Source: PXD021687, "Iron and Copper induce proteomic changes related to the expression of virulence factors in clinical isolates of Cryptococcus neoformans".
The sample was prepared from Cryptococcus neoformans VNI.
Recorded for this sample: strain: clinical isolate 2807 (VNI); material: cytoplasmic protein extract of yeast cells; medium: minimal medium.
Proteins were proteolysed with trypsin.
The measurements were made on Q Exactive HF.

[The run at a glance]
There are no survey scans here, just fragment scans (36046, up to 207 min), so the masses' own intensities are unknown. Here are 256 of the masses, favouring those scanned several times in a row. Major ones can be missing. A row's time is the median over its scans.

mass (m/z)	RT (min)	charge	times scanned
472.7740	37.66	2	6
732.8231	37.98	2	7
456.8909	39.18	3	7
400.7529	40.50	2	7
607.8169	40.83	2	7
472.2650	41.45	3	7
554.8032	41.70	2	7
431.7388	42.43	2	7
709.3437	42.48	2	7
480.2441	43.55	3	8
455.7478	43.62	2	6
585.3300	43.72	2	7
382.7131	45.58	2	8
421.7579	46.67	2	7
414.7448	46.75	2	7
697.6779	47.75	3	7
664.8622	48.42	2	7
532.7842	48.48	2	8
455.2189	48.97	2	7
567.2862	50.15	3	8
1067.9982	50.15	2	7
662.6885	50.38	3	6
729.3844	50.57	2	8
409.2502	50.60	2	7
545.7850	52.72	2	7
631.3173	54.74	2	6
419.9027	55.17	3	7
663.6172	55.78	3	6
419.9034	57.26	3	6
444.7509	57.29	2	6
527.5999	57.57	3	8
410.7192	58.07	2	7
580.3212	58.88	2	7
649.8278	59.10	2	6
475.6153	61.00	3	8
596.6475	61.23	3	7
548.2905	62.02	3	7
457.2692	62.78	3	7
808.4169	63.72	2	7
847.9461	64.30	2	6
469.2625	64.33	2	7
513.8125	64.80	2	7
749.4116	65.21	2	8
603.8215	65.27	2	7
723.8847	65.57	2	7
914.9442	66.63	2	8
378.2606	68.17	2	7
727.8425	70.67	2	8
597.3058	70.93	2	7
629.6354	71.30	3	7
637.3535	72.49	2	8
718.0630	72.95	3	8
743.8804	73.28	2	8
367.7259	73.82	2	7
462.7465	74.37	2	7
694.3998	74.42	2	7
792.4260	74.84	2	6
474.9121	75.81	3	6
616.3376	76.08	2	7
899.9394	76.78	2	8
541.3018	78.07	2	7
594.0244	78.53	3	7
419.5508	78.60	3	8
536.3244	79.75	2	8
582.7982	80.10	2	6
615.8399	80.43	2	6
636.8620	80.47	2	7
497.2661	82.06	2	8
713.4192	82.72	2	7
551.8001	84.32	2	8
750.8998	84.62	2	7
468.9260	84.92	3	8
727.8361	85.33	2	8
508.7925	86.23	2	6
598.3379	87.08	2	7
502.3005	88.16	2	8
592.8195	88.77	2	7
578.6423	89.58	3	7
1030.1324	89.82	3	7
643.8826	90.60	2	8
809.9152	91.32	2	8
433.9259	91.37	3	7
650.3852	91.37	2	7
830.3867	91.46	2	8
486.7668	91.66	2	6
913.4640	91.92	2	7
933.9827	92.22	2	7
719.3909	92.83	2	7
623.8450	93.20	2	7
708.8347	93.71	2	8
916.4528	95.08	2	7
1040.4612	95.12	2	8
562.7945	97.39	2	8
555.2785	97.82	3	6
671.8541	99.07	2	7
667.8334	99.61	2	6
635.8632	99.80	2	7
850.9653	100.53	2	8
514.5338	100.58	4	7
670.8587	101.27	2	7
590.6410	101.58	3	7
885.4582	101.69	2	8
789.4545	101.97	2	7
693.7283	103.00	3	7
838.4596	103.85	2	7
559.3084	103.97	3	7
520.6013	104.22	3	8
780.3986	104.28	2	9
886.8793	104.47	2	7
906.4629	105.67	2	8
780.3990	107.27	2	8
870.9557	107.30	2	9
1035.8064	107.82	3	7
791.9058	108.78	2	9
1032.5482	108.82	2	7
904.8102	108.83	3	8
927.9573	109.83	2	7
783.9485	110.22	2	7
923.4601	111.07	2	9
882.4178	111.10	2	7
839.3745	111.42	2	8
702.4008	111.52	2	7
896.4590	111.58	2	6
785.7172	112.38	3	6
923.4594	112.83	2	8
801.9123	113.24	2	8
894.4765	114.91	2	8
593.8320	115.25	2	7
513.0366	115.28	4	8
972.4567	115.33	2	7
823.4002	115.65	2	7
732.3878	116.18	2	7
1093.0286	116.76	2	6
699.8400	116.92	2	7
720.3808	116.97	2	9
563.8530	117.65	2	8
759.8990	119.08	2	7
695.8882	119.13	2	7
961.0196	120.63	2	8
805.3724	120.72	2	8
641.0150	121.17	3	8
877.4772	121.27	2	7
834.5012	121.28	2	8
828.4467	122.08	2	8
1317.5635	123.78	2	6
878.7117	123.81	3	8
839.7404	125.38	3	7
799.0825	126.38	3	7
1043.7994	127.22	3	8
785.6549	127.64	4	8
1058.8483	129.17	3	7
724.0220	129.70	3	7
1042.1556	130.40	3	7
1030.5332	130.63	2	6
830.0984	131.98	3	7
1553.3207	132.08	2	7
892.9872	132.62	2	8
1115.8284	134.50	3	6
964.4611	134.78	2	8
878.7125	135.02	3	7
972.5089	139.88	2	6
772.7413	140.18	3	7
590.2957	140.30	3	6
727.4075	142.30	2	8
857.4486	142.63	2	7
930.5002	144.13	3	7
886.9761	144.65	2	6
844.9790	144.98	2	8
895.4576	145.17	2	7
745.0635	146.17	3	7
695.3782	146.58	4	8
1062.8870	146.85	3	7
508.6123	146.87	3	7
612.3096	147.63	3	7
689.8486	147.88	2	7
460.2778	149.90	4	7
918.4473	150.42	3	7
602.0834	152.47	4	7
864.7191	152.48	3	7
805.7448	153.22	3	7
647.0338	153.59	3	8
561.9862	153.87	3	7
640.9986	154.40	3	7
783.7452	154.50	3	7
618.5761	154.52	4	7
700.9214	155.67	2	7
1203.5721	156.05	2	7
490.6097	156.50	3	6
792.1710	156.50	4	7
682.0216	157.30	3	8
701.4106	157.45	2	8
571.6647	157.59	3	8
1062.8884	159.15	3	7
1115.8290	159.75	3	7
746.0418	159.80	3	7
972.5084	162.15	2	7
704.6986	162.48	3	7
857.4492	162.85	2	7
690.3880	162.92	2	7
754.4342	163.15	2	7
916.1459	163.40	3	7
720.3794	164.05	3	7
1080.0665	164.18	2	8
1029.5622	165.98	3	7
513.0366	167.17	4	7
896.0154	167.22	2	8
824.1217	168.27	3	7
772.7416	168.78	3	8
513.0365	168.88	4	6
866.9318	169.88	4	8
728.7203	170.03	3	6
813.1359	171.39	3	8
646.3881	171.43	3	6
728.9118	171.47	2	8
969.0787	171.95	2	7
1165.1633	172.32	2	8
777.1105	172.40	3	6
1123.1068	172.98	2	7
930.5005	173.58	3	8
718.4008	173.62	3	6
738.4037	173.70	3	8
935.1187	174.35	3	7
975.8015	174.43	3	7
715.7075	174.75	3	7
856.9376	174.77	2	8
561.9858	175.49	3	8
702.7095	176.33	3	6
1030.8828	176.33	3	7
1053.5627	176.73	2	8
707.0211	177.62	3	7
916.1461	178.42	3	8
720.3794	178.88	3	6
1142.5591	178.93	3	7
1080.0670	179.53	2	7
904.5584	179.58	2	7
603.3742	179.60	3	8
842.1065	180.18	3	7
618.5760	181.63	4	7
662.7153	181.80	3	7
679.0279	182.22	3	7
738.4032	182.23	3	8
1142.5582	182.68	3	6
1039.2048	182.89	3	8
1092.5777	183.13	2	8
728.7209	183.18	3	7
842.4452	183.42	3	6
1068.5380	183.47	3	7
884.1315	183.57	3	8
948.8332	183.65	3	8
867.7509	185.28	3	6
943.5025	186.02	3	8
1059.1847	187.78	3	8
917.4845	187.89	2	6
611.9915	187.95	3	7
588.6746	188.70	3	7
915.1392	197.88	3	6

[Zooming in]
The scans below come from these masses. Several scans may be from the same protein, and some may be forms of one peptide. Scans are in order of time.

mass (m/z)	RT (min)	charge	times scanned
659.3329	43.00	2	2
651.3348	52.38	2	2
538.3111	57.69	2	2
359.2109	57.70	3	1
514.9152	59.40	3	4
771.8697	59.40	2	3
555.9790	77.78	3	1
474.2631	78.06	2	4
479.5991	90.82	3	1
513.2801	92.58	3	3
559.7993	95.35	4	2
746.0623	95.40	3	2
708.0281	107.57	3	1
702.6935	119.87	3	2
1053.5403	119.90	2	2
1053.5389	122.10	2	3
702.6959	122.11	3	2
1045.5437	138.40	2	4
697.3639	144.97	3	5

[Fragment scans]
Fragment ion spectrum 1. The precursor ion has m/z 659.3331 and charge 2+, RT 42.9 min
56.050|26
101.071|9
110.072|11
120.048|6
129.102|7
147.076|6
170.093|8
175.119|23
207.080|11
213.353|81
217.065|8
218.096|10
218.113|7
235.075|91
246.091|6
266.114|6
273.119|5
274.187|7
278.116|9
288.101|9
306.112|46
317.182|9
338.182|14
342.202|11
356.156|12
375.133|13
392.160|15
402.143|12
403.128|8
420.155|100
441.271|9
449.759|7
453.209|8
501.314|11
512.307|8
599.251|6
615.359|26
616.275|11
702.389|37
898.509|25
Annotated peaks: 175.119 [y1 +R]; 274.187 [y2 +V]; 501.314 [y5 +GGL]; 615.359 [y6 +N]; 702.389 [y7 +S]; 898.509 [y9 +PV]; 449.759 [y9^2]; 235.075 [b2 +M[Oxidation]S]; 306.112 [b3 +A]; 420.155 [b4 +N]; 616.275 [b6 +PV]; 217.065 [b2-H2O]; 288.101 [b3-H2O]; 356.156 [b4-CH4SO]; 402.143 [b4-H2O]; 403.128 [b4-NH3]; 453.209 [b5-CH4SO]; 599.251 [b6-NH3]; 120.048 [a1]; 207.080 [a2]; 278.116 [a3]; 392.160 [a4]; 273.119 [int SAN]
Best match: M[Oxidation]SANPVSNGGLVR - almost certain, 99%

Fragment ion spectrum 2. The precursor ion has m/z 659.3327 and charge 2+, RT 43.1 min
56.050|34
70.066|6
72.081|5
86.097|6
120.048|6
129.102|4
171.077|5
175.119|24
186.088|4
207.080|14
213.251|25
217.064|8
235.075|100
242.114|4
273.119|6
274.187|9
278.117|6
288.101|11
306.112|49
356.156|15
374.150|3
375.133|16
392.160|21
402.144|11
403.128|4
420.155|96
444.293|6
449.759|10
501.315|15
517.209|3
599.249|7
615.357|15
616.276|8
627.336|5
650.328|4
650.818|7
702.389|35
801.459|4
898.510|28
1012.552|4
Same precursor as scan 1 and at about the same time. The peaks in common include scan 1's b6, y1, y2, y5, y6, y7, y9 and y9^2.
Annotated peaks: 175.119 [y1 +R]; 274.187 [y2 +V]; 444.293 [y4 +GL]; 501.315 [y5 +G]; 615.357 [y6 +N]; 702.389 [y7 +S]; 801.459 [y8 +V]; 898.510 [y9 +P]; 449.759 [y9^2]; 1012.552 [y10 +N]; 235.075 [b2 +M[Oxidation]S]; 306.112 [b3 +A]; 420.155 [b4 +N]; 517.209 [b5 +P]; 616.276 [b6 +V]; 171.077 [b2-CH4SO]; 217.064 [b2-H2O]; 242.114 [b3-CH4SO]; 288.101 [b3-H2O]; 356.156 [b4-CH4SO]; 402.144 [b4-H2O]; 403.128 [b4-NH3]; 599.249 [b6-NH3]; 120.048 [a1]; 207.080 [a2]; 278.117 [a3]; 392.160 [a4]; 627.336 [precursor-CH4SO^2]; 650.328 [precursor-H2O^2]; 650.818 [precursor-NH3^2]; 186.088 [int AN]; 273.119 [int SAN]; 70.066 [immonium P]; 72.081 [immonium V]; 86.097 [immonium L/I]
Best match: M[Oxidation]SANPVSNGGLVR - almost certain, 99%

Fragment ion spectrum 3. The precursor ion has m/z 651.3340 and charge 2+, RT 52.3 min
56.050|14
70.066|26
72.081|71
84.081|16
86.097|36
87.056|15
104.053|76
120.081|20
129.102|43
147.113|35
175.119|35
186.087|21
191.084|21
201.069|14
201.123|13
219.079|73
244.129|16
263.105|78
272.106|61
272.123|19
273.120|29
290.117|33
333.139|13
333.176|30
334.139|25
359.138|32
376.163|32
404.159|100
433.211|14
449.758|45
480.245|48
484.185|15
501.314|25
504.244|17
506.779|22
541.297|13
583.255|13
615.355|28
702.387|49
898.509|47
Relative to scan 2, the neutral mass is about 16.00 Da lighter. Recurring here: scan 2's y1, y5, y6, y7, y9 and y9^2. Shifted by that mass: scan 2's b2 to 219.079, b3 to 290.117, b4 to 404.159.
Annotated peaks: 175.119 [y1 +R]; 501.314 [y5]; 615.355 [y6 +N]; 702.387 [y7 +S]; 898.509 [y9 +PV]; 449.758 [y9^2]; 506.779 [y10^2 +N]; 219.079 [b2 +MS]; 290.117 [b3 +A]; 404.159 [b4 +N]; 201.069 [b2-H2O]; 272.106 [b3-H2O]; 484.185 [b5-NH3]; 583.255 [b6-NH3]; 191.084 [a2]; 376.163 [a4]; 186.087 [int AN]; 273.120 [int SAN]; 70.066 [immonium P]; 72.081 [immonium V]; 86.097 [immonium L/I]; 87.056 [immonium N]; 104.053 [immonium M]
Best match: MSANPVSNGGLVR - almost certain, 99%

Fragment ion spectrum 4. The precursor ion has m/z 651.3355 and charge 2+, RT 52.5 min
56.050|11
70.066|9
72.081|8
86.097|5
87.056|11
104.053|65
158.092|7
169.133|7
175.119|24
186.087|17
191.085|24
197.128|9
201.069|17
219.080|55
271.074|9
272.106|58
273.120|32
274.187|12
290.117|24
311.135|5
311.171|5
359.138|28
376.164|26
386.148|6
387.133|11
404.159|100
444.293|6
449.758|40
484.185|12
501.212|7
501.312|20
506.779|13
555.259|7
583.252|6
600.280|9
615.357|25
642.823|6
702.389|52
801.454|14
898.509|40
The same precursor as scan 3 and at about the same time. Recurring here: that scan's b4, y1, y5, y6, y7, y9, y9^2 and y10^2.
Annotated peaks: 175.119 [y1 +R]; 274.187 [y2 +V]; 444.293 [y4 +GL]; 501.312 [y5 +G]; 615.357 [y6 +N]; 702.389 [y7 +S]; 801.454 [y8 +V]; 898.509 [y9 +P]; 449.758 [y9^2]; 506.779 [y10^2 +N]; 219.080 [b2 +MS]; 290.117 [b3 +A]; 404.159 [b4 +N]; 501.212 [b5 +P]; 600.280 [b6 +V]; 158.092 [y1-NH3]; 201.069 [b2-H2O]; 272.106 [b3-H2O]; 386.148 [b4-H2O]; 387.133 [b4-NH3]; 484.185 [b5-NH3]; 583.252 [b6-NH3]; 191.085 [a2]; 376.164 [a4]; 642.823 [precursor-NH3^2]; 169.133 [int PV-CO]; 186.087 [int AN]; 197.128 [int PV]; 273.120 [int SAN]; 311.171 [int NPV]; 70.066 [immonium P]; 72.081 [immonium V]; 86.097 [immonium L/I]; 87.056 [immonium N]; 104.053 [immonium M]
Best match: MSANPVSNGGLVR - almost certain, 99%

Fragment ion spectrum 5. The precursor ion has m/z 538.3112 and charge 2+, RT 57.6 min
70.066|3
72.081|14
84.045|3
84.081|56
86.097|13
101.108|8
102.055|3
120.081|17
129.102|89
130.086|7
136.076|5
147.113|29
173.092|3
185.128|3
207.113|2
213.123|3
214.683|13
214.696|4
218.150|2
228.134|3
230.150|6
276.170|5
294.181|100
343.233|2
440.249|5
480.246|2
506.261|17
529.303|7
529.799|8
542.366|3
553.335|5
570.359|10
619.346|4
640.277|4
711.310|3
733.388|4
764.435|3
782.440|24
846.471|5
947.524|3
Annotated peaks: 147.113 [y1 +K]; 294.181 [y2 +F]; 506.261 [y4 +PD]; 619.346 [y5 +L]; 733.388 [y6 +N]; 846.471 [y7 +L]; 947.524 [y8 +T]; 230.150 [b2 +KT]; 343.233 [b3 +L]; 570.359 [b5 +NL]; 782.440 [b7 +PD]; 129.102 [y1-H2O]; 130.086 [y1-NH3]; 276.170 [y2-H2O]; 213.123 [b2-NH3]; 440.249 [b4-NH3]; 553.335 [b5-NH3]; 764.435 [b7-H2O]; 101.108 [a1]; 542.366 [a5]; 529.303 [precursor-H2O^2]; 529.799 [precursor-NH3^2]; 228.134 [int LN]; 70.066 [immonium P]; 84.081 [immonium K-NH3]; 86.097 [immonium L/I]; 120.081 [immonium F]
Best match: KTLNLPDFK - almost certain, 99%

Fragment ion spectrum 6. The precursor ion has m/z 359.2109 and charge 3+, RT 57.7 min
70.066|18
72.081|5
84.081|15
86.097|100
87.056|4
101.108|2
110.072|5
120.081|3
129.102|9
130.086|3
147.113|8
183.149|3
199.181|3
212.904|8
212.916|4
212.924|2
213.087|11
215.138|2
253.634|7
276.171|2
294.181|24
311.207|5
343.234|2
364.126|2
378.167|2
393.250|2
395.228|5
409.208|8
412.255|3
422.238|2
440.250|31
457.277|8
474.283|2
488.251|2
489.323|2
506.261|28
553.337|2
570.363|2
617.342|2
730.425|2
The same neutral mass as scan 5, at another charge and at about the same time. Shared peaks include scan 5's b3, b5, y1, y2 and y4.
Annotated peaks: 147.113 [y1 +K]; 294.181 [y2 +F]; 409.208 [y3 +D]; 506.261 [y4 +P]; 253.634 [y4^2]; 343.234 [b3 +KTL]; 457.277 [b4 +N]; 570.363 [b5 +L]; 129.102 [y1-H2O]; 130.086 [y1-NH3]; 276.171 [y2-H2O]; 488.251 [y4-H2O]; 440.250 [b4-NH3]; 553.337 [b5-NH3]; 101.108 [a1]; 213.087 [int PD]; 215.138 [int TL]; 70.066 [immonium P]; 84.081 [immonium K-NH3]; 86.097 [immonium L/I]; 87.056 [immonium N]; 120.081 [immonium F]
Best match: KTLNLPDFK - almost certain, 99%

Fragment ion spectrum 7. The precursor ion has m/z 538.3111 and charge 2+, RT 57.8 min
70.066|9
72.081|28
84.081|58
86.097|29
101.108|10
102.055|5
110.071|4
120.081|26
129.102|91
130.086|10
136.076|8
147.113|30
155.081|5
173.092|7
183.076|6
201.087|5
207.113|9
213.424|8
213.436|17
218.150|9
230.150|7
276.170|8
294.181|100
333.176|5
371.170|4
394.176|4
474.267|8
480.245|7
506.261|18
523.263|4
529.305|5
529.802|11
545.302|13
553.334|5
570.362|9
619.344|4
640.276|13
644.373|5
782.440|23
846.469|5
The same precursor as scan 5 and at about the same time. Shared peaks include scan 5's b2, b5, b7, y1, y2, y4, y5 and y7.
Annotated peaks: 147.113 [y1 +K]; 294.181 [y2 +F]; 506.261 [y4 +PD]; 619.344 [y5 +L]; 846.469 [y7 +LN]; 474.267 [y8^2 +T]; 230.150 [b2 +KT]; 570.362 [b5 +LNL]; 782.440 [b7 +PD]; 129.102 [y1-H2O]; 130.086 [y1-NH3]; 276.170 [y2-H2O]; 553.334 [b5-NH3]; 101.108 [a1]; 529.305 [precursor-H2O^2]; 529.802 [precursor-NH3^2]; 70.066 [immonium P]; 84.081 [immonium K-NH3]; 86.097 [immonium L/I]; 120.081 [immonium F]
Best match: KTLNLPDFK - almost certain, 99%

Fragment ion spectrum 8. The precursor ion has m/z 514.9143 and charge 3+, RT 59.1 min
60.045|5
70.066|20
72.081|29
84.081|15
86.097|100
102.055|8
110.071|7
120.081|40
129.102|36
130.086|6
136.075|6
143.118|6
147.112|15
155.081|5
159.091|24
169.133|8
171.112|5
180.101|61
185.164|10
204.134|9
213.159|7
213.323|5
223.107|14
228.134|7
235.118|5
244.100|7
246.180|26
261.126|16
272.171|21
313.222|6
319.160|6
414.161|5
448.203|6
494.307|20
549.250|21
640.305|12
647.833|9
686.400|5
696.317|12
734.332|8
Annotated peaks: 147.112 [y1 +K]; 204.134 [y2 +G]; 319.160 [y3 +D]; 448.203 [y4 +E]; 549.250 [y5 +T]; 696.317 [y6 +F]; 734.332 [b6]; 129.102 [y1-H2O]; 130.086 [y1-NH3]; 60.045 [a1]; 223.107 [a2]; 70.066 [immonium P]; 84.081 [immonium K-NH3]; 86.097 [immonium L/I]; 102.055 [immonium E]; 120.081 [immonium F]; 136.075 [immonium Y]
Best match: SYKPEELFTEDGK - almost certain, 99%

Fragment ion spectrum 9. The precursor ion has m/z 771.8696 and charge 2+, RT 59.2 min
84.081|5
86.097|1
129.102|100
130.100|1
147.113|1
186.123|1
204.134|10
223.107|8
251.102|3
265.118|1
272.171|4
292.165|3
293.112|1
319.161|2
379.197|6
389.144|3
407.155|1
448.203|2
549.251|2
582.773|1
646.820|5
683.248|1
The same neutral mass as scan 8, in a different charge state and at about the same time. Shared peaks include that scan's y1, y2, y3, y4 and y5.
Annotated peaks: 147.113 [y1 +K]; 204.134 [y2 +G]; 319.161 [y3 +D]; 448.203 [y4 +E]; 549.251 [y5 +T]; 582.773 [y10^2]; 646.820 [y11^2 +K]; 251.102 [b2 +SY]; 379.197 [b3 +K]; 129.102 [y1-H2O]; 186.123 [y2-H2O]; 223.107 [a2]; 84.081 [immonium K-NH3]; 86.097 [immonium L/I]
Best match: SYKPEELFTEDGK - almost certain, 99%

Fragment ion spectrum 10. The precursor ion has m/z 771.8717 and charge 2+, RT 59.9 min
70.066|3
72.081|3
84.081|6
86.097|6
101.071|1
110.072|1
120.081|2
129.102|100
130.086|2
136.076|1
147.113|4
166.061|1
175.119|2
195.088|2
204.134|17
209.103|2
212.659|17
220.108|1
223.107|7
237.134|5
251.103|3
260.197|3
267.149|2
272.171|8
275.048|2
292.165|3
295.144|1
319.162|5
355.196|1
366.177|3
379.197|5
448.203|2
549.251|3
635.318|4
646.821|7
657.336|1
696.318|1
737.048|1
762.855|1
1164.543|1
Same precursor as scan 9. Shared peaks include scan 9's b2, b3, y1, y2, y3, y4, y5 and y11^2.
Annotated peaks: 147.113 [y1 +K]; 204.134 [y2 +G]; 319.162 [y3 +D]; 448.203 [y4 +E]; 549.251 [y5 +T]; 696.318 [y6 +F]; 1164.543 [y10]; 646.821 [y11^2 +K]; 251.103 [b2 +SY]; 379.197 [b3 +K]; 129.102 [y1-H2O]; 130.086 [y1-NH3]; 223.107 [a2]; 355.196 [int KPE]; 70.066 [immonium P]; 84.081 [immonium K-NH3]; 86.097 [immonium L/I]; 120.081 [immonium F]; 136.076 [immonium Y]
Best match: SYKPEELFTEDGK - almost certain, 99%

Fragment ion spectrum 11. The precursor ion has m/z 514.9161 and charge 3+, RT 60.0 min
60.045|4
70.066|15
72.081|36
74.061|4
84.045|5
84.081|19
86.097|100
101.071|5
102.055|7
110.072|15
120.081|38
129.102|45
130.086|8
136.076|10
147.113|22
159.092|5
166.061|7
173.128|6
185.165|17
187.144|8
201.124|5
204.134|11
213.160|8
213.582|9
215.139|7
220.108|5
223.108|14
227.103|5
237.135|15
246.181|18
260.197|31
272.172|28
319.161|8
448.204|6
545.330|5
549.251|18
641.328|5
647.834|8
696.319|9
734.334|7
The same neutral mass as scan 9, in a different charge state. The peaks in common include scan 9's y1, y2, y3, y4 and y5.
Annotated peaks: 147.113 [y1 +K]; 74.061 [y1^2]; 204.134 [y2 +G]; 319.161 [y3 +D]; 448.204 [y4 +E]; 549.251 [y5 +T]; 696.319 [y6 +F]; 734.334 [b6]; 129.102 [y1-H2O]; 130.086 [y1-NH3]; 60.045 [a1]; 223.108 [a2]; 227.103 [int PE]; 70.066 [immonium P]; 84.045 [immonium E-H2O]; 84.081 [immonium K-NH3]; 86.097 [immonium L/I]; 102.055 [immonium E]; 120.081 [immonium F]; 136.076 [immonium Y]
Best match: SYKPEELFTEDGK - almost certain, 99%

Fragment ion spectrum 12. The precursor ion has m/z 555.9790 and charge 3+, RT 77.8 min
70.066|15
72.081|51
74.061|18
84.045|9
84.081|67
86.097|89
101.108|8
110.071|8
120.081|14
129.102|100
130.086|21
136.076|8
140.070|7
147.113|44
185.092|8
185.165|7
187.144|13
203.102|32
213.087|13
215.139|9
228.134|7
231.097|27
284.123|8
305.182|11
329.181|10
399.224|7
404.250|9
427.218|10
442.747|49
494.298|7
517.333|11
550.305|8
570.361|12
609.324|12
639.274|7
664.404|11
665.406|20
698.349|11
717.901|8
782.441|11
Relative to scan 5, this peptide measures about 590.31 Da heavier. Shared peaks include that scan's b5, b7 and y1.
Annotated peaks: 147.113 [y1 +K]; 74.061 [y1^2]; 494.298 [y4 +YAI]; 609.324 [y5 +D]; 442.747 [y7^2 +FK]; 570.361 [b5]; 782.441 [b7 +PD]; 129.102 [y1-H2O]; 130.086 [y1-NH3]; 101.108 [a1]; 550.305 [precursor-NH3^3]; 329.181 [int TLN]; 70.066 [immonium P]; 84.081 [immonium K-NH3]; 86.097 [immonium L/I]; 120.081 [immonium F]; 136.076 [immonium Y]
Best match: KTLNLPDFKDYAIK - highly likely, 90%
Looks chimeric with: ETTLFIVASK [z=2] - 231.097 [b2]; 305.182 [y3]; 404.250 [y4]; 517.333 [y5]; 664.404 [y6]

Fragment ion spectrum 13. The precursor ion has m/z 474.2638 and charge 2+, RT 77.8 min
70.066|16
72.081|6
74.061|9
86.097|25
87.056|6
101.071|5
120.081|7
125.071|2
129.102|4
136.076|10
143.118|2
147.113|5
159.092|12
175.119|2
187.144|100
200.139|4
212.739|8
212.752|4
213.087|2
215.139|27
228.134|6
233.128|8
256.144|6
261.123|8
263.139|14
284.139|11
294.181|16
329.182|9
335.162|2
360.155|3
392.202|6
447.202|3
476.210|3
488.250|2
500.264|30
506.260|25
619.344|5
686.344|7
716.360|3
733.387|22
Relative to scan 7, this peptide measures about 128.09 Da lighter. The peaks in common include that scan's y1, y2, y4 and y5.
Annotated peaks: 147.113 [y1 +K]; 294.181 [y2 +F]; 506.260 [y4 +PD]; 619.344 [y5 +L]; 733.387 [y6 +N]; 215.139 [b2 +TL]; 329.182 [b3 +N]; 129.102 [y1-H2O]; 488.250 [y4-H2O]; 716.360 [y6-NH3]; 74.061 [a1]; 187.144 [a2]; 200.139 [int LN-CO]; 213.087 [int PD]; 228.134 [int LN]; 360.155 [int PDF]; 70.066 [immonium P]; 86.097 [immonium L/I]; 87.056 [immonium N]; 120.081 [immonium F]
Best match: TLNLPDFK - almost certain, 99%

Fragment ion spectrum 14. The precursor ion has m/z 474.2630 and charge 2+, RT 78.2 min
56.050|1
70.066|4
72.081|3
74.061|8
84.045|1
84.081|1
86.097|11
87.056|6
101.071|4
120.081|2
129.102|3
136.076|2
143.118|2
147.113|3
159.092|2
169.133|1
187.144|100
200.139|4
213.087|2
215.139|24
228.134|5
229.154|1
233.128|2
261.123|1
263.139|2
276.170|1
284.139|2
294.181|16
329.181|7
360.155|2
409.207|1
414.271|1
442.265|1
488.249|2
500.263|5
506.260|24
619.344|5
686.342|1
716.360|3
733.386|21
Same precursor as scan 13 and at about the same time. Recurring here: scan 13's b2, b3, y1, y2, y4, y5 and y6.
Annotated peaks: 147.113 [y1 +K]; 294.181 [y2 +F]; 409.207 [y3 +D]; 506.260 [y4 +P]; 619.344 [y5 +L]; 733.386 [y6 +N]; 215.139 [b2 +TL]; 329.181 [b3 +N]; 442.265 [b4 +L]; 129.102 [y1-H2O]; 276.170 [y2-H2O]; 488.249 [y4-H2O]; 716.360 [y6-NH3]; 74.061 [a1]; 187.144 [a2]; 414.271 [a4]; 200.139 [int LN-CO]; 213.087 [int PD]; 228.134 [int LN]; 360.155 [int PDF]; 70.066 [immonium P]; 84.081 [immonium K-NH3]; 86.097 [immonium L/I]; 87.056 [immonium N]; 120.081 [immonium F]
Best match: TLNLPDFK - almost certain, 99%

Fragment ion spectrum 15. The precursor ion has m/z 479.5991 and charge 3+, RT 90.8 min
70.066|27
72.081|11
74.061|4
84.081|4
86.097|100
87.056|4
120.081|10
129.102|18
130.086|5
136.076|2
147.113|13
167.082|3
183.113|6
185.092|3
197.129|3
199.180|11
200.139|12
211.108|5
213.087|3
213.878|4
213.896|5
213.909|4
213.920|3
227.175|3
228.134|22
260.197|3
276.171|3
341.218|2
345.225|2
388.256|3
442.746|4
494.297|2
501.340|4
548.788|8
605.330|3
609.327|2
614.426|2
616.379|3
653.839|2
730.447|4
Against scan 12, the neutral mass is about 229.14 Da lighter. Recurring here: that scan's y1, y1^2, y4, y5 and y7^2. Moved by the same mass: that scan's b5 to 341.218 (b3 here).
Annotated peaks: 147.113 [y1 +K]; 74.061 [y1^2]; 260.197 [y2 +I]; 494.297 [y4 +YA]; 609.327 [y5 +D]; 442.746 [y7^2 +FK]; 548.788 [y9^2 +PD]; 605.330 [y10^2 +L]; 228.134 [b2 +LN]; 341.218 [b3 +L]; 129.102 [y1-H2O]; 130.086 [y1-NH3]; 653.839 [y11-NH3^2]; 211.108 [b2-NH3]; 200.139 [a2]; 185.092 [int PD-CO]; 213.087 [int PD]; 276.171 [int FK]; 70.066 [immonium P]; 84.081 [immonium K-NH3]; 86.097 [immonium L/I]; 87.056 [immonium N]; 120.081 [immonium F]; 136.076 [immonium Y]
Best match: LNLPDFKDYAIK - almost certain, 99%

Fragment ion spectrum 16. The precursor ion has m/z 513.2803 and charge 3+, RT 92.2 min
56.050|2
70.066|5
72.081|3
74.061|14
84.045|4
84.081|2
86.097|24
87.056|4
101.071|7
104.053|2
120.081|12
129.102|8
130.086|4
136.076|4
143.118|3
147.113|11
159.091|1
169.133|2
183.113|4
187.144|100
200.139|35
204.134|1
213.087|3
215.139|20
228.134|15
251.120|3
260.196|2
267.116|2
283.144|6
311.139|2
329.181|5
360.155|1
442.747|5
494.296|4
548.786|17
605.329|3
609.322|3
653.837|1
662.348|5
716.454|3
Relative to scan 15, the neutral mass is about 101.04 Da heavier. The peaks in common include scan 15's y1, y1^2, y2, y4, y5, y7^2, y9^2 and y10^2. Shifted by that mass: that scan's b2 to 329.181 (b3 here).
Annotated peaks: 147.113 [y1 +K]; 74.061 [y1^2]; 260.196 [y2 +I]; 494.296 [y4 +YA]; 609.322 [y5 +D]; 442.747 [y7^2 +FK]; 548.786 [y9^2 +PD]; 605.329 [y10^2 +L]; 662.348 [y11^2 +N]; 215.139 [b2 +TL]; 329.181 [b3 +N]; 129.102 [y1-H2O]; 130.086 [y1-NH3]; 653.837 [y11-NH3^2]; 187.144 [a2]; 200.139 [int LN-CO]; 213.087 [int PD]; 228.134 [int LN]; 360.155 [int PDF]; 70.066 [immonium P]; 84.081 [immonium K-NH3]; 86.097 [immonium L/I]; 87.056 [immonium N]; 120.081 [immonium F]; 136.076 [immonium Y]
Best match: TLNLPDFKDYAIK - almost certain, 99%

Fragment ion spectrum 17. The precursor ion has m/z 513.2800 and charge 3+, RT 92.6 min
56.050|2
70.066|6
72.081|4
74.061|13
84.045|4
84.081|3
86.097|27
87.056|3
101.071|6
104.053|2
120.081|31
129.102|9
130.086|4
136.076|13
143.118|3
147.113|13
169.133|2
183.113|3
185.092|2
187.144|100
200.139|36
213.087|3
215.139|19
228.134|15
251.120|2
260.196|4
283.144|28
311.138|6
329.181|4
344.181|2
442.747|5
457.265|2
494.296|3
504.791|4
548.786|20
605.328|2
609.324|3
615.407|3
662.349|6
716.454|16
The same precursor as scan 16 and at about the same time. Recurring here: that scan's y1^2, y2, y4, y5, y7^2, y9^2, y10^2 and y11^2.
Annotated peaks: 147.113 [y1 +K]; 74.061 [y1^2]; 260.196 [y2 +I]; 494.296 [y4 +YA]; 609.324 [y5 +D]; 442.747 [y7^2 +FK]; 548.786 [y9^2 +PD]; 605.328 [y10^2 +L]; 662.349 [y11^2 +N]; 215.139 [b2 +TL]; 329.181 [b3 +N]; 129.102 [y1-H2O]; 130.086 [y1-NH3]; 187.144 [a2]; 185.092 [int PD-CO]; 200.139 [int LN-CO]; 213.087 [int PD]; 228.134 [int LN]; 70.066 [immonium P]; 84.081 [immonium K-NH3]; 86.097 [immonium L/I]; 87.056 [immonium N]; 120.081 [immonium F]; 136.076 [immonium Y]
Best match: TLNLPDFKDYAIK - almost certain, 99%

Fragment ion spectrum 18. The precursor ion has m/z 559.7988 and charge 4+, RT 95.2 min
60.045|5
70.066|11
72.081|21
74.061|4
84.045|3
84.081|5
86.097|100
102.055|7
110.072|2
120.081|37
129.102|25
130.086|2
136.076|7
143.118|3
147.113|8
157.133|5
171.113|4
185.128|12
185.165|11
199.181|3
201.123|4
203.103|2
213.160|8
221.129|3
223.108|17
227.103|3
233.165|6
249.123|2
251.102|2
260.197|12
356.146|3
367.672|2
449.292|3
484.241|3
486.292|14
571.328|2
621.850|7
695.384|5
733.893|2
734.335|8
Compared with scan 11, this peptide measures about 693.44 Da heavier. Recurring here: that scan's b6, y1 and y1^2.
Annotated peaks: 147.113 [y1 +K]; 74.061 [y1^2]; 260.197 [y2 +L]; 486.292 [y4 +PE]; 449.292 [y8^2]; 571.328 [y10^2 +ED]; 621.850 [y11^2 +T]; 695.384 [y12^2 +F]; 251.102 [b2 +SY]; 734.335 [b6]; 367.672 [b6^2]; 129.102 [y1-H2O]; 130.086 [y1-NH3]; 60.045 [a1]; 223.108 [a2]; 221.129 [int FT-CO]; 227.103 [int PE]; 249.123 [int FT]; 356.146 [int PEE]; 484.241 [int KPEE]; 70.066 [immonium P]; 84.045 [immonium E-H2O]; 84.081 [immonium K-NH3]; 86.097 [immonium L/I]; 102.055 [immonium E]; 120.081 [immonium F]; 136.076 [immonium Y]
Best match: SYKPEELFTEDGKLIPELK - almost certain, 99%

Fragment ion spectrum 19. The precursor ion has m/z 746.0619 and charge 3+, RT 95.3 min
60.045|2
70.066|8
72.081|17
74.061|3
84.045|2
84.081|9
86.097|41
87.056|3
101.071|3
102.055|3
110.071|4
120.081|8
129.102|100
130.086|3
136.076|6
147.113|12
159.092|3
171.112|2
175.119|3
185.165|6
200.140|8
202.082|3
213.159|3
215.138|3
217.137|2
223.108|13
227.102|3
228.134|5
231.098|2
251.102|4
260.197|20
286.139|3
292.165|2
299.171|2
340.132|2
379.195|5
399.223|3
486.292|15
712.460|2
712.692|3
The same neutral mass as scan 18, at another charge and at about the same time. The peaks in common include scan 18's b2, y1, y1^2, y2 and y4.
Annotated peaks: 147.113 [y1 +K]; 74.061 [y1^2]; 260.197 [y2 +L]; 486.292 [y4 +PE]; 712.460 [y6 +LI]; 251.102 [b2 +SY]; 379.195 [b3 +K]; 129.102 [y1-H2O]; 130.086 [y1-NH3]; 60.045 [a1]; 223.108 [a2]; 227.102 [int PE]; 231.098 [int TE]; 292.165 [int YK]; 70.066 [immonium P]; 84.045 [immonium E-H2O]; 84.081 [immonium K-NH3]; 86.097 [immonium L/I]; 102.055 [immonium E]; 120.081 [immonium F]; 136.076 [immonium Y]
Best match: SYKPEELFTEDGKLIPELK - highly likely, 90%

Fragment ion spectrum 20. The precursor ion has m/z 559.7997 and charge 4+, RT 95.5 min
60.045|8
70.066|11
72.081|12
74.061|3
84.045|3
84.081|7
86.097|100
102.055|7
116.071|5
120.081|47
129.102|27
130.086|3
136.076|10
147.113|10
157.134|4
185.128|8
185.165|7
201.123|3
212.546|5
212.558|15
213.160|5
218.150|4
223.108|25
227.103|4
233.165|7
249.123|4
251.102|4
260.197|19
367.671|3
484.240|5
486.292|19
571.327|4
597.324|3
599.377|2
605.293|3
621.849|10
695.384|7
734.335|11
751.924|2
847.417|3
Same precursor as scan 18 and at about the same time. The peaks in common include scan 18's b6^2, y1, y1^2, y2, y4, y10^2, y11^2 and y12^2.
Annotated peaks: 147.113 [y1 +K]; 74.061 [y1^2]; 260.197 [y2 +L]; 486.292 [y4 +PE]; 599.377 [y5 +I]; 571.327 [y10^2]; 621.849 [y11^2 +T]; 695.384 [y12^2 +F]; 751.924 [y13^2 +L]; 251.102 [b2 +SY]; 605.293 [b5 +KPE]; 734.335 [b6 +E]; 367.671 [b6^2]; 847.417 [b7 +L]; 129.102 [y1-H2O]; 130.086 [y1-NH3]; 60.045 [a1]; 223.108 [a2]; 227.103 [int PE]; 249.123 [int FT]; 484.240 [int KPEE]; 70.066 [immonium P]; 84.045 [immonium E-H2O]; 84.081 [immonium K-NH3]; 86.097 [immonium L/I]; 102.055 [immonium E]; 120.081 [immonium F]; 136.076 [immonium Y]
Best match: SYKPEELFTEDGKLIPELK - almost certain, 99%

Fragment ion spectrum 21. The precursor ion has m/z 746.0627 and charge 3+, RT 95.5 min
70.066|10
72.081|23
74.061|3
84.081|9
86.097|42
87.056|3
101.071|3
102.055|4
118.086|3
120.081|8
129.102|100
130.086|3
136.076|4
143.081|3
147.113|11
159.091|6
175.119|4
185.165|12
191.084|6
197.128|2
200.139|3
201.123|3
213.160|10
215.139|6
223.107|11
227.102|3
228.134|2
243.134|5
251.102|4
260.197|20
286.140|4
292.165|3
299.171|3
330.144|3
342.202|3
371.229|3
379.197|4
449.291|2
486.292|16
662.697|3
The same neutral mass as scan 18, at another charge and at about the same time. Recurring here: scan 18's b2, y1, y1^2, y2, y4 and y8^2.
Annotated peaks: 147.113 [y1 +K]; 74.061 [y1^2]; 260.197 [y2 +L]; 486.292 [y4 +PE]; 449.291 [y8^2]; 662.697 [y17^3]; 251.102 [b2 +SY]; 379.197 [b3 +K]; 129.102 [y1-H2O]; 130.086 [y1-NH3]; 371.229 [y3-H2O]; 223.107 [a2]; 70.066 [immonium P]; 84.081 [immonium K-NH3]; 86.097 [immonium L/I]; 102.055 [immonium E]; 120.081 [immonium F]; 136.076 [immonium Y]
Best match: SYKPEELFTEDGKLIPELK - highly likely, 90%

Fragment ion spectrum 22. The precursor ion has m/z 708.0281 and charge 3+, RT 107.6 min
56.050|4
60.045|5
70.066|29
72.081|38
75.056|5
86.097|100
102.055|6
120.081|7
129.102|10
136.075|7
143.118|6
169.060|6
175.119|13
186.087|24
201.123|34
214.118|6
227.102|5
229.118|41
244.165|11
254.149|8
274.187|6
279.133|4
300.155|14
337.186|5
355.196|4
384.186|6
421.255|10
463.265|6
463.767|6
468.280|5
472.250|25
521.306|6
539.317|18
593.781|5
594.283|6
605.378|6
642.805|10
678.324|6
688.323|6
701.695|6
Annotated peaks: 175.119 [y1 +R]; 274.187 [y2 +V]; 421.255 [y3 +F]; 605.378 [y5 +AL]; 594.283 [y10^2]; 642.805 [y11^2 +P]; 678.324 [y12^2 +A]; 229.118 [b2 +DI]; 300.155 [b3 +A]; 201.123 [a2]; 254.149 [int PGV]; 355.196 [int PGVT]; 468.280 [int PGVTL]; 539.317 [int PGVTLA]; 60.045 [immonium S]; 70.066 [immonium P]; 72.081 [immonium V]; 86.097 [immonium L/I]; 120.081 [immonium F]
Best match: DIAPGVTLAPSM[Oxidation]SNM[Oxidation]ALFVR - highly likely, 90%

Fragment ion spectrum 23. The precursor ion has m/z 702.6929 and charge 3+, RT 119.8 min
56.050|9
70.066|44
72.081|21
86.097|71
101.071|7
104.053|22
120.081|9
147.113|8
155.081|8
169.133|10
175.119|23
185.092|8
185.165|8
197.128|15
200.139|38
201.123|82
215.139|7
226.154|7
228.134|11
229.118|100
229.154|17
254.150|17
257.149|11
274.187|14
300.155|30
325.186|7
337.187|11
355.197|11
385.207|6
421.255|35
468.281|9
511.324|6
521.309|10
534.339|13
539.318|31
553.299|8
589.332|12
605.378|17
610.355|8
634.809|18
Annotated peaks: 175.119 [y1 +R]; 274.187 [y2 +V]; 421.255 [y3 +F]; 534.339 [y4 +L]; 605.378 [y5 +A]; 634.809 [y11^2]; 229.118 [b2 +DI]; 300.155 [b3 +A]; 553.299 [b6 +PGV]; 201.123 [a2]; 155.081 [int PG]; 185.092 [int PS]; 197.128 [int TL-H2O]; 215.139 [int TL]; 254.150 [int PGV]; 325.186 [int APGV]; 355.197 [int PGVT]; 468.281 [int PGVTL]; 539.318 [int PGVTLA]; 70.066 [immonium P]; 72.081 [immonium V]; 86.097 [immonium L/I]; 104.053 [immonium M]; 120.081 [immonium F]
Best match: DIAPGVTLAPSM[Oxidation]SNMALFVR - about even, 45%; else DIAPGVTLAPSMSNM[Oxidation]ALFVR - about even, 45%

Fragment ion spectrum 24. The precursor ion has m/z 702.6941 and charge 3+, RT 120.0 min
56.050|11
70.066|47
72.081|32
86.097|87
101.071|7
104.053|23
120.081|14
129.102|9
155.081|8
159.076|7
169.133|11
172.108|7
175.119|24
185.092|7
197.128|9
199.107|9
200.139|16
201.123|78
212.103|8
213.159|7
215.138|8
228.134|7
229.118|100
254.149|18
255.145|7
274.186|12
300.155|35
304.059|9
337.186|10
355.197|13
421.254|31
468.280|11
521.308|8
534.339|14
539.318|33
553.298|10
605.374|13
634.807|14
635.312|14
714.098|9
Annotated peaks: 175.119 [y1 +R]; 274.186 [y2 +V]; 421.254 [y3 +F]; 534.339 [y4 +L]; 605.374 [y5 +A]; 634.807 [y11^2]; 229.118 [b2 +DI]; 300.155 [b3 +A]; 553.298 [b6 +PGV]; 201.123 [a2]; 155.081 [int PG]; 185.092 [int PS]; 197.128 [int TL-H2O]; 215.138 [int TL]; 254.149 [int PGV]; 355.197 [int PGVT]; 468.280 [int PGVTL]; 539.318 [int PGVTLA]; 70.066 [immonium P]; 72.081 [immonium V]; 86.097 [immonium L/I]; 104.053 [immonium M]; 120.081 [immonium F]; 635.312 [y11^2 M+1]
Best match: DIAPGVTLAPSM[Oxidation]SNMALFVR - about even, 45%; else DIAPGVTLAPSMSNM[Oxidation]ALFVR - about even, 45%

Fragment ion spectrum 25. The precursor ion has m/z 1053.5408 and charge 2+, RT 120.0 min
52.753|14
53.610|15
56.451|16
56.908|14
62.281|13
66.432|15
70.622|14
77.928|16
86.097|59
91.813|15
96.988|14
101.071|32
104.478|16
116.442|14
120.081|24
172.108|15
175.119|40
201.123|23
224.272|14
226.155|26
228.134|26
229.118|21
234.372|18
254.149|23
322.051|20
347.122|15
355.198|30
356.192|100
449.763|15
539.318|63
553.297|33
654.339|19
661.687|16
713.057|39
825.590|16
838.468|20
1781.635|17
Annotated peaks: 175.119 [y1 +R]; 229.118 [b2 +DI]; 553.297 [b6]; 654.339 [b7 +T]; 838.468 [b9 +LA]; 201.123 [a2]; 254.149 [int PGV]; 355.198 [int PGVT]; 539.318 [int PGVTLA]; 86.097 [immonium L/I]; 120.081 [immonium F]
Best match: DIAPGVTLAPSM[Oxidation]SNMALFVR - about even, 50%; else DIAPGVTLAPSMSNM[Oxidation]ALFVR - about even, 40%

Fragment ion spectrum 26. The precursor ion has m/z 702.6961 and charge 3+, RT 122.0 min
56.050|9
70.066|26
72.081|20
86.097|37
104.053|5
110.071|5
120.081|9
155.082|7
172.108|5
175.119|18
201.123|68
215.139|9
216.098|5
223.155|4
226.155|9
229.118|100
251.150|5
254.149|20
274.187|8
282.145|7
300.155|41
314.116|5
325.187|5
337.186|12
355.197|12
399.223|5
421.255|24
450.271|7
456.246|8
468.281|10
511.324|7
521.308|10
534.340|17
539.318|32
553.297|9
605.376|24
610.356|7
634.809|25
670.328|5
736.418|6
Relative to scan 22, the neutral mass is about 16.00 Da lighter. Shared peaks include that scan's b2, b3, y1, y2, y3 and y5. Moved by the same mass, divided by the ion's charge: that scan's y11^2 to 634.809, y12^2 to 670.328.
Annotated peaks: 175.119 [y1 +R]; 274.187 [y2 +V]; 421.255 [y3 +F]; 534.340 [y4 +L]; 605.376 [y5 +A]; 736.418 [y6 +M]; 634.809 [y11^2]; 670.328 [y12^2 +A]; 229.118 [b2 +DI]; 300.155 [b3 +A]; 553.297 [b6 +PGV]; 282.145 [b3-H2O]; 201.123 [a2]; 155.082 [int PG]; 215.139 [int TL]; 254.149 [int PGV]; 325.187 [int APGV]; 355.197 [int PGVT]; 468.281 [int PGVTL]; 539.318 [int PGVTLA]; 70.066 [immonium P]; 72.081 [immonium V]; 86.097 [immonium L/I]; 104.053 [immonium M]; 120.081 [immonium F]
Best match: DIAPGVTLAPSM[Oxidation]SNMALFVR - highly likely, 95%; else DIAPGVTLAPSMSNM[Oxidation]ALFVR - less likely, 5%

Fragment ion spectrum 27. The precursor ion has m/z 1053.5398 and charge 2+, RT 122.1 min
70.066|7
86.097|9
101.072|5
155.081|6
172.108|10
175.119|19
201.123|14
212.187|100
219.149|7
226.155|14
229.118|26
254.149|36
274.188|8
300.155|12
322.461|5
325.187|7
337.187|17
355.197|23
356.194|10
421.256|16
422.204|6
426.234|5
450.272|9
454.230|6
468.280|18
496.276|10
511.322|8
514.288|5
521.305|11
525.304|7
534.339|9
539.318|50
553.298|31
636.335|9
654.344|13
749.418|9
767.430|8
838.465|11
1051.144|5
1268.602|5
Same neutral mass as scan 26, in a different charge state and at about the same time. Shared peaks include that scan's b2, b3, b6, y1, y2, y3 and y4.
Annotated peaks: 175.119 [y1 +R]; 274.188 [y2 +V]; 421.256 [y3 +F]; 534.339 [y4 +L]; 1268.602 [y11]; 229.118 [b2 +DI]; 300.155 [b3 +A]; 454.230 [b5 +PG]; 553.298 [b6 +V]; 654.344 [b7 +T]; 767.430 [b8 +L]; 838.465 [b9 +A]; 636.335 [b7-H2O]; 749.418 [b8-H2O]; 201.123 [a2]; 426.234 [a5]; 525.304 [a6]; 254.149 [int PGV]; 325.187 [int APGV]; 355.197 [int PGVT]; 468.280 [int PGVTL]; 539.318 [int PGVTLA]; 70.066 [immonium P]; 86.097 [immonium L/I]
Best match: DIAPGVTLAPSM[Oxidation]SNMALFVR - about even, 55%; else DIAPGVTLAPSMSNM[Oxidation]ALFVR - about even, 40%

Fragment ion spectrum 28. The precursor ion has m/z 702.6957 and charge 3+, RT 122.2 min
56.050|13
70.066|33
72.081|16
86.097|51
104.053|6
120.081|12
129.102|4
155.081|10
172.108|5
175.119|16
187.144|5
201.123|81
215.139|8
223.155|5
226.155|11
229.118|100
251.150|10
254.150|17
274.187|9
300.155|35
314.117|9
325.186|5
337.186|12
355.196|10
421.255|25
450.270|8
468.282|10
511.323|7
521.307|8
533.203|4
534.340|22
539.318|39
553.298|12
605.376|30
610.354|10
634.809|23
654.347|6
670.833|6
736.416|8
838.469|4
Same precursor as scan 26 and at about the same time. Recurring here: that scan's b6, y1, y2, y3, y4, y5, y6 and y11^2.
Annotated peaks: 175.119 [y1 +R]; 274.187 [y2 +V]; 421.255 [y3 +F]; 534.340 [y4 +L]; 605.376 [y5 +A]; 736.416 [y6 +M]; 634.809 [y11^2]; 229.118 [b2 +DI]; 300.155 [b3 +A]; 553.298 [b6 +PGV]; 654.347 [b7 +T]; 838.469 [b9 +LA]; 201.123 [a2]; 155.081 [int PG]; 187.144 [int TL-CO]; 215.139 [int TL]; 254.150 [int PGV]; 325.186 [int APGV]; 355.196 [int PGVT]; 468.282 [int PGVTL]; 533.203 [int PSM[Oxidation]SN]; 539.318 [int PGVTLA]; 70.066 [immonium P]; 72.081 [immonium V]; 86.097 [immonium L/I]; 104.053 [immonium M]; 120.081 [immonium F]
Best match: DIAPGVTLAPSM[Oxidation]SNMALFVR - highly likely, 95%

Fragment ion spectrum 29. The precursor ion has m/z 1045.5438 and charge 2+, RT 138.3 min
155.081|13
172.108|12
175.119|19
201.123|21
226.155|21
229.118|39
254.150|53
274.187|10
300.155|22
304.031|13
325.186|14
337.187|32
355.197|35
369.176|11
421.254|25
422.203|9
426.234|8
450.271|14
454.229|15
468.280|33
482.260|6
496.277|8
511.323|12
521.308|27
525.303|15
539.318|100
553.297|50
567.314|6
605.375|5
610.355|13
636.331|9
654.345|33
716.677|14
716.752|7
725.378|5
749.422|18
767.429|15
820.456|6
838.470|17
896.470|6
Compared with scan 28, this peptide measures about 15.99 Da lighter. The peaks in common include that scan's b3, b6, b7, b9, y1, y2, y3 and y5.
Annotated peaks: 175.119 [y1 +R]; 274.187 [y2 +V]; 421.254 [y3 +F]; 605.375 [y5 +AL]; 229.118 [b2 +DI]; 300.155 [b3 +A]; 454.229 [b5 +PG]; 553.297 [b6 +V]; 654.345 [b7 +T]; 767.429 [b8 +L]; 838.470 [b9 +A]; 636.331 [b7-H2O]; 749.422 [b8-H2O]; 820.456 [b9-H2O]; 201.123 [a2]; 426.234 [a5]; 525.303 [a6]; 254.150 [int PGV]; 325.186 [int APGV]; 355.197 [int PGVT]; 468.280 [int PGVTL]; 539.318 [int PGVTLA]
Best match: DIAPGVTLAPSMSNMALFVR - almost certain, 99%

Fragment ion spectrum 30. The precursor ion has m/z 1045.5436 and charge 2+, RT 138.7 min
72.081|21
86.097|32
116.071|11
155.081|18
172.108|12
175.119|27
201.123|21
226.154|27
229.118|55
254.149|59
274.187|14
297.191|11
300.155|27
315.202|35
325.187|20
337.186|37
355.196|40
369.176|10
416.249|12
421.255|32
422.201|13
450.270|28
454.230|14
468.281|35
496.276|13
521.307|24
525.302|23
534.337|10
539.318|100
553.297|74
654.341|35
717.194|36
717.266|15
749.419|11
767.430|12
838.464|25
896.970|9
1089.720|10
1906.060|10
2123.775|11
Same precursor as scan 29 and at about the same time. The peaks in common include that scan's b5, b6, b7, b8, b9, y1, y2 and y3.
Annotated peaks: 175.119 [y1 +R]; 274.187 [y2 +V]; 421.255 [y3 +F]; 534.337 [y4 +L]; 229.118 [b2 +DI]; 300.155 [b3 +A]; 454.230 [b5 +PG]; 553.297 [b6 +V]; 654.341 [b7 +T]; 767.430 [b8 +L]; 838.464 [b9 +A]; 749.419 [b8-H2O]; 201.123 [a2]; 525.302 [a6]; 254.149 [int PGV]; 325.187 [int APGV]; 355.196 [int PGVT]; 468.281 [int PGVTL]; 539.318 [int PGVTLA]; 72.081 [immonium V]; 86.097 [immonium L/I]
Best match: DIAPGVTLAPSMSNMALFVR - almost certain, 99%

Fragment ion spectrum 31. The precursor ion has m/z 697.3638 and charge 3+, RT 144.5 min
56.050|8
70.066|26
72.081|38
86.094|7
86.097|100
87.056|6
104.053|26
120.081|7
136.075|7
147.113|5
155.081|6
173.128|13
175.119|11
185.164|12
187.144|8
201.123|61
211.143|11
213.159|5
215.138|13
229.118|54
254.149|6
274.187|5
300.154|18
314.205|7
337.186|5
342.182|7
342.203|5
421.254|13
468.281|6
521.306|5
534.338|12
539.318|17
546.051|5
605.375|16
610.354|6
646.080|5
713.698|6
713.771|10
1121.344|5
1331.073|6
The same neutral mass as scan 30, at another charge, but 6 min later. Shared peaks include scan 30's b2, b3, y1, y2, y3 and y4.
Annotated peaks: 175.119 [y1 +R]; 274.187 [y2 +V]; 421.254 [y3 +F]; 534.338 [y4 +L]; 605.375 [y5 +A]; 229.118 [b2 +DI]; 300.154 [b3 +A]; 201.123 [a2]; 155.081 [int PG]; 187.144 [int TL-CO]; 215.138 [int TL]; 254.149 [int PGV]; 314.205 [int VTL]; 468.281 [int PGVTL]; 539.318 [int PGVTLA]; 70.066 [immonium P]; 72.081 [immonium V]; 86.097 [immonium L/I]; 87.056 [immonium N]; 104.053 [immonium M]; 120.081 [immonium F]
Best match: DIAPGVTLAPSMSNMALFVR - highly likely, 90%

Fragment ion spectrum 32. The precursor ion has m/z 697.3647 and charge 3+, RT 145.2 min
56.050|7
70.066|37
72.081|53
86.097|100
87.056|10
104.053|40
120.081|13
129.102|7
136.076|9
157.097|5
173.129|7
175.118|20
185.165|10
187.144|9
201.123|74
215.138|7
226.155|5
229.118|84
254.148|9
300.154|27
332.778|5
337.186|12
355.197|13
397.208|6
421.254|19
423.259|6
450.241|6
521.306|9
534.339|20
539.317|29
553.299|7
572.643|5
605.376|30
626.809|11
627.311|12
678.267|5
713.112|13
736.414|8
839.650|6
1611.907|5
The same neutral mass as scan 30, in a different charge state, but 7 min later. The peaks in common include that scan's b2, b3, b6, y1, y3 and y4.
Annotated peaks: 175.118 [y1 +R]; 421.254 [y3 +FV]; 534.339 [y4 +L]; 605.376 [y5 +A]; 736.414 [y6 +M]; 626.809 [y11^2]; 229.118 [b2 +DI]; 300.154 [b3 +A]; 397.208 [b4 +P]; 553.299 [b6 +GV]; 201.123 [a2]; 129.102 [int GV-CO]; 157.097 [int GV]; 187.144 [int TL-CO]; 215.138 [int TL]; 254.148 [int PGV]; 355.197 [int PGVT]; 539.317 [int PGVTLA]; 70.066 [immonium P]; 72.081 [immonium V]; 86.097 [immonium L/I]; 87.056 [immonium N]; 104.053 [immonium M]; 120.081 [immonium F]; 627.311 [y11^2 M+1]
Best match: DIAPGVTLAPSMSNMALFVR - almost certain, 99%

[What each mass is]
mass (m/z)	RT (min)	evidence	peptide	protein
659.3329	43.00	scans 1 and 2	M[Oxidation]SANPVSNGGLVR	Phosphoketolase (J9VR37)
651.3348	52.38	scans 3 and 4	MSANPVSNGGLVR	Phosphoketolase (J9VR37)
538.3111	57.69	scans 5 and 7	KTLNLPDFK	Phosphoketolase (J9VR37)
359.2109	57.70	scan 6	KTLNLPDFK	Phosphoketolase (J9VR37)
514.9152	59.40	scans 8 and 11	SYKPEELFTEDGK	Phosphoketolase (J9VR37)
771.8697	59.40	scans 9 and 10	SYKPEELFTEDGK	Phosphoketolase (J9VR37)
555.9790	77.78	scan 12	KTLNLPDFKDYAIK	Phosphoketolase (J9VR37)
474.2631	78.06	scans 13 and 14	TLNLPDFK	Phosphoketolase (J9VR37)
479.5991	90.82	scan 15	LNLPDFKDYAIK	Phosphoketolase (J9VR37)
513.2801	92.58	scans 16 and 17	TLNLPDFKDYAIK	Phosphoketolase (J9VR37)
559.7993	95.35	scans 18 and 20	SYKPEELFTEDGKLIPELK	Phosphoketolase (J9VR37)
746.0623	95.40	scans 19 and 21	SYKPEELFTEDGKLIPELK	Phosphoketolase (J9VR37)
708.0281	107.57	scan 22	DIAPGVTLAPSM[Oxidation]SNM[Oxidation]ALFVR	Phosphoketolase (J9VR37)
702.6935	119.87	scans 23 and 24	DIAPGVTLAPSM[Oxidation]SNMALFVR (site uncertain)	Phosphoketolase (J9VR37)
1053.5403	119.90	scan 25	DIAPGVTLAPSM[Oxidation]SNMALFVR (site uncertain)	Phosphoketolase (J9VR37)
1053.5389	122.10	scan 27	DIAPGVTLAPSM[Oxidation]SNMALFVR (site uncertain)	Phosphoketolase (J9VR37)
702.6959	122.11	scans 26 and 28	DIAPGVTLAPSM[Oxidation]SNMALFVR	Phosphoketolase (J9VR37)
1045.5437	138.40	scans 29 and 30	DIAPGVTLAPSMSNMALFVR	Phosphoketolase (J9VR37)
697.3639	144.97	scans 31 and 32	DIAPGVTLAPSMSNMALFVR	Phosphoketolase (J9VR37)

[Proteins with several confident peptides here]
- Scans 1, 2, 3, 4, 5, 6, 7, 8, 9, 10, 11, 12, 13, 14, 15, 16, 17, 18, 19, 20, 21, 22, 23, 24, 25, 26, 27, 28, 29, 30, 31 and 32: 9 peptides of Phosphoketolase (CNAG_06923, J9VR37). These scans cover residues 346-364 and 374-420 of its 834 residues.